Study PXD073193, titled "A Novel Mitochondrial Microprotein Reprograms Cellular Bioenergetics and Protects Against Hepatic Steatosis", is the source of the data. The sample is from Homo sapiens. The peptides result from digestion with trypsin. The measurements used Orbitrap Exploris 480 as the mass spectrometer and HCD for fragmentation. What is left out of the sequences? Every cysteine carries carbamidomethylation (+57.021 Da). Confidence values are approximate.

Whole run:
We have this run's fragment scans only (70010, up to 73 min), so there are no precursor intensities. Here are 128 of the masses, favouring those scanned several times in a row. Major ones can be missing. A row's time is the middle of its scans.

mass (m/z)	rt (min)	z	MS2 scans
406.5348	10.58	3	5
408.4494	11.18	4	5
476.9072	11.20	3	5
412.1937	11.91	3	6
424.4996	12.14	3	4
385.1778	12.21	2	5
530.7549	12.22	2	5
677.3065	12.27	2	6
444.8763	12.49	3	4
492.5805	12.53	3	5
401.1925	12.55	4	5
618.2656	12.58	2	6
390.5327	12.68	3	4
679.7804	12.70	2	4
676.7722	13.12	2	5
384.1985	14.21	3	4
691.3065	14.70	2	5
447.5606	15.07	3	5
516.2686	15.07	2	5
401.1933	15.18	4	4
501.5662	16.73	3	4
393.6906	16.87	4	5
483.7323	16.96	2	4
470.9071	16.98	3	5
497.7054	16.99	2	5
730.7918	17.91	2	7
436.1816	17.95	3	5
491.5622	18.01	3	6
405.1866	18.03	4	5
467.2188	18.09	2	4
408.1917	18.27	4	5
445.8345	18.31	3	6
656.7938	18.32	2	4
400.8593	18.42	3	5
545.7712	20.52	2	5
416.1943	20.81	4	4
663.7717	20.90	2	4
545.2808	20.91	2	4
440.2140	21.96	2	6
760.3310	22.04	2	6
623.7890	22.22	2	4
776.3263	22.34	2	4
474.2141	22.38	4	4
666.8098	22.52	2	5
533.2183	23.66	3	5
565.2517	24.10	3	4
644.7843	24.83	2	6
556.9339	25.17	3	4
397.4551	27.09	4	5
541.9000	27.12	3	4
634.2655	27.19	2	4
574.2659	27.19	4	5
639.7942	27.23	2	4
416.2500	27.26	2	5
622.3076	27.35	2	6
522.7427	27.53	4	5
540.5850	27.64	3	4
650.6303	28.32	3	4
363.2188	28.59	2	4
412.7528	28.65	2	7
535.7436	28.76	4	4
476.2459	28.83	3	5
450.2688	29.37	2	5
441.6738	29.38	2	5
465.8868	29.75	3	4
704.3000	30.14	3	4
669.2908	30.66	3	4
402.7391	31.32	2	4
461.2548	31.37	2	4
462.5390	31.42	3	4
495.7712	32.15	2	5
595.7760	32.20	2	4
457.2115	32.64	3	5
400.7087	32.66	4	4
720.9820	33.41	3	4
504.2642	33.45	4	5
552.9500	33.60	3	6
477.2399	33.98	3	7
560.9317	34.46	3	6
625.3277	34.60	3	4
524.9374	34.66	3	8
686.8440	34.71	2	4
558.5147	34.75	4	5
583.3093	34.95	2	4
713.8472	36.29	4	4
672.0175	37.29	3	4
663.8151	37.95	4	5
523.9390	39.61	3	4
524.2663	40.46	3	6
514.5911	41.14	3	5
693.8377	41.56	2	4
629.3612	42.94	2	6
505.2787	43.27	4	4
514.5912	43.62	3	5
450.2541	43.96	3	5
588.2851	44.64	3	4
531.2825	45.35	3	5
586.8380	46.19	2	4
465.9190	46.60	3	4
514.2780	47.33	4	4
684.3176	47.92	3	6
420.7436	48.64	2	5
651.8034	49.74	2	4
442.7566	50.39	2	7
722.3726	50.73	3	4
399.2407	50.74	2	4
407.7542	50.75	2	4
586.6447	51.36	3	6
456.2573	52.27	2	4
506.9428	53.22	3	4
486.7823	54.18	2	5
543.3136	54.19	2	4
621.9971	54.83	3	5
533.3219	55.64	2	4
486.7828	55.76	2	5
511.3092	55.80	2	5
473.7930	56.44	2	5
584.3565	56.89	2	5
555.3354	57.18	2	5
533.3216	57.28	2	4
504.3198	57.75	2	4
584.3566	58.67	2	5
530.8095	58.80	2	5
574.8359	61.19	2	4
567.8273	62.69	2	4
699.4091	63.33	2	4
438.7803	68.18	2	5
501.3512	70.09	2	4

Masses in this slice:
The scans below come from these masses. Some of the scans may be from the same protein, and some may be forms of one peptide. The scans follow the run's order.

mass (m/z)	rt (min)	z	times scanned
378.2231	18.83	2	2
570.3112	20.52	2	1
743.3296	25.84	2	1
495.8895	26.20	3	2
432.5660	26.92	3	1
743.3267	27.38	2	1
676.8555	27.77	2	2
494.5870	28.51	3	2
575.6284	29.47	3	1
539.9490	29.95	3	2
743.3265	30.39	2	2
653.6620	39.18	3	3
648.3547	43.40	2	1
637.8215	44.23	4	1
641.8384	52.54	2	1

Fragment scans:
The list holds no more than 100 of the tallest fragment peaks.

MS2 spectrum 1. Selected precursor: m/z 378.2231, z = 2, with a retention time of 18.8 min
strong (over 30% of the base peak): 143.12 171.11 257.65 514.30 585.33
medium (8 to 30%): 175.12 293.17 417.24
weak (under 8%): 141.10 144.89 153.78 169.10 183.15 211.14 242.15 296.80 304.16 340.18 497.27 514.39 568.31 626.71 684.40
Possible identities:
#1 AVAPIER (confidence 99%)
Protein: ADP/ATP translocase 2 (SLC25A5, P05141) (or a close relative)
Ion assignments: 141.10 = int AP-CO; 143.12 = a2; 169.10 = int AP; 171.11 = b2; 175.12 = y1; 183.15 = int PI-CO; 211.14 = int PI; 242.15 = b3; 257.65 = y4^2; 293.17 = y5^2; 304.16 = y2; 340.18 = int PIE; 417.24 = y3; 497.27 = y4-NH3; 514.30 = y4; 568.31 = y5-NH3; 585.33 = y5; 684.40 = y6

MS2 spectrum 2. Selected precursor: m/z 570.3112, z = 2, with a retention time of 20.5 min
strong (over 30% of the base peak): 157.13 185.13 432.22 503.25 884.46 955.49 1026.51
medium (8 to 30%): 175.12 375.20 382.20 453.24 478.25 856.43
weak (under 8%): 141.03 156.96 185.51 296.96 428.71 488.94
Possible identities:
#1 LAAD(-h2o)VGKAGAER (confidence 80%)
#2 something else (confidence 20%)
Protein: ADP/ATP translocase 2 (SLC25A5, P05141), if the peptide is right
Ion assignments: 157.13 = a2; 175.12 = y1; 185.13 = b2; 375.20 = y3; 382.20 = int D(-h2o)VGK; 432.22 = y4; 478.25 = y10^2; 503.25 = y5; 884.46 = y9; 955.49 = y10

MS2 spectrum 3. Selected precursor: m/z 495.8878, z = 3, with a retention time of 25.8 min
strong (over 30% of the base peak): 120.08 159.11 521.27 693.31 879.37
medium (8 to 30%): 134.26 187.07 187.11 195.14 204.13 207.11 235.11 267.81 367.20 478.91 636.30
Possible identities:
#1 FSVSGEGEGDAT(-h2o)YGK (confidence 65%)
#2 FSVSGEGEGD(-h2o)ATYGK (confidence 20%)
Localization is not certain.
Protein: Green fluorescent protein (GFP, P42212, Aequorea victoria)
Ion assignments (top candidate): 120.08 = Imm-F; 187.07 = int GE; 187.11 = y2-NH3; 204.13 = y2; 207.11 = a2; 235.11 = b2; 367.20 = y3; 521.27 = y5; 636.30 = y6; 693.31 = y7; 879.37 = y9

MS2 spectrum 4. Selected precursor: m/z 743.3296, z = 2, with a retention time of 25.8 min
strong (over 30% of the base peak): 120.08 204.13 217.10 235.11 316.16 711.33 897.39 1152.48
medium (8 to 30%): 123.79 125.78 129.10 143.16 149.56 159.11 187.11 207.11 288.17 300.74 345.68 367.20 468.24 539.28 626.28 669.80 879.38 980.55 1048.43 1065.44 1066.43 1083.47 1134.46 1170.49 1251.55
Possible identities: no reliable match

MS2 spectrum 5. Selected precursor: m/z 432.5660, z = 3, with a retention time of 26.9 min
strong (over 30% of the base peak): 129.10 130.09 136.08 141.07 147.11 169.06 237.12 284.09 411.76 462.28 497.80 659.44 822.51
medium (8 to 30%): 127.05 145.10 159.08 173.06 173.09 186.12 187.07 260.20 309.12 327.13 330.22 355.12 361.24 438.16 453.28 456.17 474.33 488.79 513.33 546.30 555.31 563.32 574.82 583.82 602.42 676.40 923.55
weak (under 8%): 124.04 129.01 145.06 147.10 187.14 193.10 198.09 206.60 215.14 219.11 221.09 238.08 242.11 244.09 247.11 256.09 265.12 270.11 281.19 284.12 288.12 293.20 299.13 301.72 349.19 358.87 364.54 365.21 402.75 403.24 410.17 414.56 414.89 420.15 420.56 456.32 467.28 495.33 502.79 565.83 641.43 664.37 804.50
Possible identities:
#1 EGDATYGKLTLK (confidence 99%)
Protein: Green fluorescent protein (GFP, P42212, Aequorea victoria)
Ion assignments: 129.10 = y1-H2O; 130.09 = y1-NH3; 136.08 = Imm-Y; 145.06 = int GD-CO; 145.10 = int AT-CO; 147.11 = y1; 159.08 = a2; 169.06 = b2-H2O; 173.06 = int GD; 173.09 = int AT; 186.12 = int GK; 187.07 = b2; 187.14 = int LT-CO; 193.10 = int YG-CO; 215.14 = int LT; 221.09 = int YG; 237.12 = int TY-CO; 244.09 = int GDA; 247.11 = int TY-H2O; 260.20 = y2; 265.12 = int TY; 270.11 = int DAT-H2O; 284.09 = b3-H2O; 288.12 = int DAT; 293.20 = y5-NH3^2; 301.72 = y5^2; 330.22 = y6^2; 349.19 = int YGK; 355.12 = b4-H2O; 361.24 = y3; 402.75 = y7-H2O^2; 403.24 = y7-NH3^2; 411.76 = y7^2; 453.28 = y8-H2O^2; 456.17 = b5-H2O; 456.32 = y4-H2O; 462.28 = y8^2; 474.33 = y4; 488.79 = y9-H2O^2; 497.80 = y9^2; 546.30 = y10-H2O^2; 555.31 = y10^2; 574.82 = y11-H2O^2; 583.82 = y11^2; 602.42 = y5; 641.43 = y6-H2O; 659.44 = y6; 804.50 = y7-H2O; 822.51 = y7; 923.55 = y8

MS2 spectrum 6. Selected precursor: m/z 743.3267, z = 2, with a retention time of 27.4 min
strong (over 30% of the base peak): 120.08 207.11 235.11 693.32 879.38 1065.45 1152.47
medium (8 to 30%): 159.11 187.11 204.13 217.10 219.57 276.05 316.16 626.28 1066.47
Possible identities:
#1 FSVSGEGEGD(-h2o)ATYGK (confidence 20%)
#2 FSVSGEGEGDAT(-h2o)YGK (confidence 15%)
#3 something else (confidence 65%)
Localization is not certain.
Protein: Green fluorescent protein (GFP, P42212, Aequorea victoria), if the peptide is right
Ion assignments (top candidate): 120.08 = Imm-F; 187.11 = y2-NH3; 204.13 = y2; 207.11 = a2; 217.10 = b2-H2O; 235.11 = b2; 316.16 = b3-H2O; 626.28 = y13^2; 693.32 = y7; 879.38 = y9; 1065.45 = y11; 1152.47 = y12

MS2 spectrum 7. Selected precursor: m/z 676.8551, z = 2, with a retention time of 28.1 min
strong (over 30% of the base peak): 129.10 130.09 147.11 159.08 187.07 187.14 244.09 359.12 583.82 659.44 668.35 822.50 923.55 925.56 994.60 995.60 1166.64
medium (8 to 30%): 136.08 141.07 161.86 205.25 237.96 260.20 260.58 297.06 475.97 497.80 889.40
Compared with scan 5, this peptide measures about 57.02 Da heavier. Recurring here: scan 5's y1, y2, y6, y7, y8, y9^2 and y11^2. Shifted by that mass: that scan's b2 to 244.09 (b3 here).
Possible identities:
#1 GEGDATYGKLTLK (confidence 99%)
Protein: Green fluorescent protein (GFP, P42212, Aequorea victoria)
Ion assignments: 129.10 = y1-H2O; 130.09 = y1-NH3; 136.08 = Imm-Y; 147.11 = y1; 159.08 = a2; 187.07 = b2; 244.09 = b3; 260.20 = y2; 359.12 = b4; 497.80 = y9^2; 583.82 = y11^2; 659.44 = y6; 668.35 = precursor-NH3^2; 822.50 = y7; 923.55 = y8; 994.60 = y9; 995.60 = y9 iso1; 1166.64 = y11

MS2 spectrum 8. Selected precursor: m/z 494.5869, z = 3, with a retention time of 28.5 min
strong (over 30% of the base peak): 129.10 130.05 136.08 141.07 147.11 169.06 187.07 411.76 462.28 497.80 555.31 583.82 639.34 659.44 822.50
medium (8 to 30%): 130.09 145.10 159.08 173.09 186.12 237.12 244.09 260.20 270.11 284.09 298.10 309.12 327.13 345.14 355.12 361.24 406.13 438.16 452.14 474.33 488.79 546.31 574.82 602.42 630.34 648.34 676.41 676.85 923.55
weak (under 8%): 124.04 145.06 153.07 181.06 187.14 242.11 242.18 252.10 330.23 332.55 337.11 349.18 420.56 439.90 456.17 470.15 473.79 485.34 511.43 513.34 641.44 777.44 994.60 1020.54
Relative to scan 7, the neutral mass is about 129.04 Da heavier. Recurring here: that scan's y1, y2, y6, y7, y8, y9, y9^2 and y11^2.
Possible identities:
#1 EGEGDATYGKLTLK (confidence 99%)
Protein: Green fluorescent protein (GFP, P42212, Aequorea victoria)
Ion assignments: 129.10 = y1-H2O; 130.09 = y1-NH3; 136.08 = Imm-Y; 145.10 = int AT-CO; 147.11 = y1; 159.08 = a2; 169.06 = b2-H2O; 173.09 = int AT; 186.12 = int GK; 187.07 = b2; 242.18 = y2-H2O; 244.09 = int GEG; 260.20 = y2; 298.10 = b3-H2O; 330.23 = y6^2; 345.14 = int GDAT; 349.18 = int YGK; 355.12 = b4-H2O; 361.24 = y3; 411.76 = y7^2; 462.28 = y8^2; 470.15 = b5-H2O; 474.33 = y4; 488.79 = y9-H2O^2; 497.80 = y9^2; 546.31 = y10-H2O^2; 555.31 = y10^2; 574.82 = y11-H2O^2; 583.82 = y11^2; 602.42 = y5; 639.34 = y12-H2O^2; 641.44 = y6-H2O; 648.34 = y12^2; 659.44 = y6; 676.85 = y13^2; 822.50 = y7; 923.55 = y8; 994.60 = y9

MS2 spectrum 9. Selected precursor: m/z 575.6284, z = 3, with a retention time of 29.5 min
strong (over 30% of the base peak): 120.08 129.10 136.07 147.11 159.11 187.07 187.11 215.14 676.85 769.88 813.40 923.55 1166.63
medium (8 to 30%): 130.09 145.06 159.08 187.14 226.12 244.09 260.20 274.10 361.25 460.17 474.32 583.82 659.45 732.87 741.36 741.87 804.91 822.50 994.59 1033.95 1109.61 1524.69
Against scan 8, this peptide measures about 243.12 Da heavier. Shared peaks include scan 8's y3, y4, y6, y7, y8, y9, y11^2 and y13^2.
Possible identities:
#1 VSGEGEGDATYGKLTLK (confidence 99%)
Protein: Green fluorescent protein (GFP, P42212, Aequorea victoria)
Ion assignments: 129.10 = y1-H2O; 130.09 = y1-NH3; 136.07 = Imm-Y; 145.06 = int SG; 147.11 = y1; 159.08 = int GE-CO; 159.11 = a2; 187.07 = int GE; 187.11 = b2; 187.14 = int LT-CO; 215.14 = int LT; 226.12 = b3-H2O; 244.09 = int GEG; 260.20 = y2; 274.10 = int SGE; 361.25 = y3; 474.32 = y4; 583.82 = y11^2; 659.45 = y6; 676.85 = y13^2; 732.87 = y14-NH3^2; 741.36 = y14^2; 741.87 = y14^2 iso1; 769.88 = y15^2; 813.40 = y16^2; 822.50 = y7; 923.55 = y8; 994.59 = y9; 1109.61 = y10; 1166.63 = y11

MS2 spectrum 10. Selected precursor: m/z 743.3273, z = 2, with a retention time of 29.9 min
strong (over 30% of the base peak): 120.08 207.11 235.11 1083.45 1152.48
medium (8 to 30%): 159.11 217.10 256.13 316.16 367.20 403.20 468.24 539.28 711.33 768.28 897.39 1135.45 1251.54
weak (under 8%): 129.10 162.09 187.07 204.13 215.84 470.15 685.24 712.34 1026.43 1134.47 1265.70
Possible identities:
#1 FSVS(-h2o)GEGEGDATYGK (confidence 90%)
Protein: Green fluorescent protein (GFP, P42212, Aequorea victoria)
Ion assignments: 120.08 = Imm-F; 129.10 = y1-H2O; 204.13 = y2; 207.11 = a2; 217.10 = b2-H2O; 235.11 = b2; 256.13 = int SVS(-h2o); 316.16 = b3-H2O; 367.20 = y3; 403.20 = b4; 468.24 = y4; 539.28 = y5; 711.33 = y7; 897.39 = y9; 1026.43 = y10; 1083.45 = y11; 1134.47 = y12-H2O; 1135.45 = y12-NH3; 1152.48 = y12; 1251.54 = y13

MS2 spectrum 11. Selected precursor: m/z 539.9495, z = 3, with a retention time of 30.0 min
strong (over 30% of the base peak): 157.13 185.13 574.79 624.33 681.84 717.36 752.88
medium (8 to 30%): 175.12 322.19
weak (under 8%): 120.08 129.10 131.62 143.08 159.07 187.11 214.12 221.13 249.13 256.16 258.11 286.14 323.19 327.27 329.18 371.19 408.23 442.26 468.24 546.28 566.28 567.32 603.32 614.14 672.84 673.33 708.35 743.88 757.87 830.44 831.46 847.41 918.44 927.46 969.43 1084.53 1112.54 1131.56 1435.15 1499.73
Possible identities:
#1 LAADVGK(fo)AGAEREFR (confidence 90%)
Protein: ADP/ATP translocase 2 (SLC25A5, P05141)
Ion assignments: 120.08 = Imm-F; 143.08 = int AA; 157.13 = a2; 175.12 = y1; 185.13 = b2; 214.12 = int GK(fo); 256.16 = b3; 258.11 = int AAD; 322.19 = y2; 371.19 = b4; 468.24 = y8^2; 546.28 = y9^2; 566.28 = y10-NH3^2; 574.79 = y10^2; 624.33 = y11^2; 672.84 = y12-H2O^2; 673.33 = y12-NH3^2; 681.84 = y12^2; 708.35 = y13-H2O^2; 717.36 = y13^2; 743.88 = y14-H2O^2; 752.88 = y14^2; 847.41 = y7-NH3; 918.44 = y8-NH3; 1131.56 = y10-NH3

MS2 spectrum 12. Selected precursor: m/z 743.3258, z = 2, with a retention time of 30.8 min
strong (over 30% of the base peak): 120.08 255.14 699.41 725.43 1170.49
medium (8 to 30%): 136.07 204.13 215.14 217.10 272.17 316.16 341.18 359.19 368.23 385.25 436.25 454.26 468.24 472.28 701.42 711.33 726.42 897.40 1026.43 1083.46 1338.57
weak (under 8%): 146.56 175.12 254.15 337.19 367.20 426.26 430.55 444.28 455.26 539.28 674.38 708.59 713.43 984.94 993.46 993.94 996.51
The same precursor as scan 10. A modification may sit on another residue here, which would move the fragments between the two sites. Shared peaks include scan 10's y2, y3, y4, y5, y7, y9, y10 and y11.
Possible identities:
#1 FS(-h2o)VSGEGEGDATYGK (confidence 90%)
Protein: Green fluorescent protein (GFP, P42212, Aequorea victoria)
Ion assignments: 120.08 = Imm-F; 136.07 = Imm-Y; 204.13 = y2; 217.10 = b2; 316.16 = b3; 367.20 = y3; 468.24 = y4; 539.28 = y5; 711.33 = y7; 897.40 = y9; 1026.43 = y10; 1083.46 = y11; 1170.49 = y12; 1338.57 = y14

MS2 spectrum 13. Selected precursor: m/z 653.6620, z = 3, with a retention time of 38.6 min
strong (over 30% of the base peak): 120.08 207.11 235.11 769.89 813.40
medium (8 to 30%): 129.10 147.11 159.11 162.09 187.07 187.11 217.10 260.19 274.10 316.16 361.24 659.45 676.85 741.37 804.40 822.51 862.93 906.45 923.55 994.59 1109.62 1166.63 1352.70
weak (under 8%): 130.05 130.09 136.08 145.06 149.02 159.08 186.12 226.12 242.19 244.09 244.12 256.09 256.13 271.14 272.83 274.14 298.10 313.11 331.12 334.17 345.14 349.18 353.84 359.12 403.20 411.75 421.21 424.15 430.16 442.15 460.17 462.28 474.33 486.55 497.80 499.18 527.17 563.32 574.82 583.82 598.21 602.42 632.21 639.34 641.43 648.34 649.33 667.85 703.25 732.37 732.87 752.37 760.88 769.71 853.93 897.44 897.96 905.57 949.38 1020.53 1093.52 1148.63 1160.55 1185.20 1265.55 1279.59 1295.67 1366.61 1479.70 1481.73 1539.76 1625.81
Compared with scan 9, this peptide measures about 234.10 Da heavier. The peaks in common include scan 9's y9, y10, y11, y11^2, y13^2, y14^2, y15^2 and y16^2. Shifted by that mass: scan 9's b2 to 421.21 (b4 here).
Possible identities:
#1 FSVSGEGEGDATYGKLTLK (confidence 99%)
Protein: Green fluorescent protein (GFP, P42212, Aequorea victoria)
Ion assignments: 120.08 = Imm-F; 129.10 = y1-H2O; 130.09 = y1-NH3; 136.08 = Imm-Y; 145.06 = int SG; 147.11 = y1; 159.08 = int GE-CO; 159.11 = int SV-CO; 186.12 = int GK; 187.07 = int GE; 187.11 = int SV; 207.11 = a2; 217.10 = b2-H2O; 235.11 = b2; 242.19 = y2-H2O; 244.09 = int GEG; 256.13 = int SVS-H2O; 260.19 = y2; 274.10 = int SGE; 274.14 = int SVS; 316.16 = b3-H2O; 331.12 = int SGEG; 334.17 = b3; 349.18 = int YGK; 359.12 = int GEGD; 361.24 = y3; 403.20 = b4-H2O; 411.75 = y7^2; 421.21 = b4; 462.28 = y8^2; 474.33 = y4; 497.80 = y9^2; 574.82 = y11-H2O^2; 583.82 = y11^2; 602.42 = y5; 639.34 = y12-H2O^2; 641.43 = y6-H2O; 648.34 = y12^2; 659.45 = y6; 667.85 = y13-H2O^2; 676.85 = y13^2; 732.37 = y14-H2O^2; 732.87 = y14-NH3^2; 741.37 = y14^2; 760.88 = y15-H2O^2; 769.89 = y15^2; 804.40 = y16-H2O^2; 813.40 = y16^2; 822.51 = y7; 853.93 = y17-H2O^2; 862.93 = y17^2; 897.44 = y18-H2O^2; 906.45 = y18^2; 923.55 = y8; 994.59 = y9; 1109.62 = y10; 1148.63 = y11-H2O; 1166.63 = y11; 1295.67 = y12; 1352.70 = y13; 1481.73 = y14; 1625.81 = y16

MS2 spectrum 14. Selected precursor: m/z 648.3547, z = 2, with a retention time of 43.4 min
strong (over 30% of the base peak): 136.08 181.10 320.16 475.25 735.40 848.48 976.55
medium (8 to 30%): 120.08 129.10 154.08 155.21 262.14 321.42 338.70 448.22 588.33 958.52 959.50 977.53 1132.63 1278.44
Possible identities:
#1 YK(fo)QIFLGGVDK (confidence 90%)
Protein: ADP/ATP translocase 2 (SLC25A5, P05141) (or a close relative)
Ion assignments: 120.08 = Imm-F; 129.10 = y1-H2O; 136.08 = Imm-Y; 262.14 = y2; 320.16 = b2; 448.22 = b3; 475.25 = y5; 588.33 = y6; 735.40 = y7; 848.48 = y8; 959.50 = y9-NH3; 976.55 = y9; 1132.63 = y10

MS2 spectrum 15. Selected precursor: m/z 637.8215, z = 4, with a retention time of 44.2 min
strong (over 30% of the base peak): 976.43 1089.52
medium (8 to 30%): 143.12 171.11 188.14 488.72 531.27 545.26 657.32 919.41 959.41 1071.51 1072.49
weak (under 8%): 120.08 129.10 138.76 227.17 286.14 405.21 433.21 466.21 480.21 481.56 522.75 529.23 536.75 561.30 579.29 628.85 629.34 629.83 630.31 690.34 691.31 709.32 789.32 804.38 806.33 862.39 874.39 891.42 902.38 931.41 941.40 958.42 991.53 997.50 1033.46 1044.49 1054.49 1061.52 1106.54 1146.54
Possible identities: no peptide assigned

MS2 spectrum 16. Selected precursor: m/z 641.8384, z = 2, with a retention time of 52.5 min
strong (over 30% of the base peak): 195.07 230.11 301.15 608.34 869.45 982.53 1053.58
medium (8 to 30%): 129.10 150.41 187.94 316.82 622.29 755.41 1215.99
Possible identities:
#1 TQALNFAFKDK (confidence 90%)
Protein: ADP/ATP translocase 2 (SLC25A5, P05141) (or a close relative)
Ion assignments: 129.10 = y1-H2O; 230.11 = b2; 301.15 = b3; 608.34 = y5; 755.41 = y6; 869.45 = y7; 982.53 = y8; 1053.58 = y9

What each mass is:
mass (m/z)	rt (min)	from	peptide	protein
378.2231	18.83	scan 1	AVAPIER	SLC25A5 (or a close relative)
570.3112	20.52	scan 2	LAAD(-h2o)VGKAGAER (uncertain)	SLC25A5, if the peptide is right
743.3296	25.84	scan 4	not assigned	-
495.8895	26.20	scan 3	FSVSGEGEGDAT(-h2o)YGK (site uncertain)	GFP
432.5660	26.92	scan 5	EGDATYGKLTLK	GFP
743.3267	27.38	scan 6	FSVSGEGEGD(-h2o)ATYGK (only a guess)	GFP, if the peptide is right
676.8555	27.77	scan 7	GEGDATYGKLTLK	GFP
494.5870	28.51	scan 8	EGEGDATYGKLTLK	GFP
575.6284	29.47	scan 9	VSGEGEGDATYGKLTLK	GFP
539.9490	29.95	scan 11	LAADVGK(fo)AGAEREFR	SLC25A5
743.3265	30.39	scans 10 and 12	FSVS(-h2o)GEGEGDATYGK	GFP
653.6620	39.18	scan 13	FSVSGEGEGDATYGKLTLK	GFP
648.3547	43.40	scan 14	YK(fo)QIFLGGVDK	SLC25A5 (or a close relative)
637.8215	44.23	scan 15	not assigned	-
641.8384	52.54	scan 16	TQALNFAFKDK	SLC25A5 (or a close relative)

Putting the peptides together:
- Scans 1, 11, 14 and 16: 4 peptides of ADP/ATP translocase 2 (SLC25A5, P05141). These scans cover residues 25-31, 84-105 and 141-155 of its 298 residues. 3 of the peptides could also come from a close relative. Scan 2 may belong here too.
- Scans 3, 5, 7, 8, 9, 10, 12 and 13: 6 peptides of Green fluorescent protein (GFP, P42212, Aequorea victoria). These scans cover residues 27-45 of its 238 residues. Scan 6 may belong here too.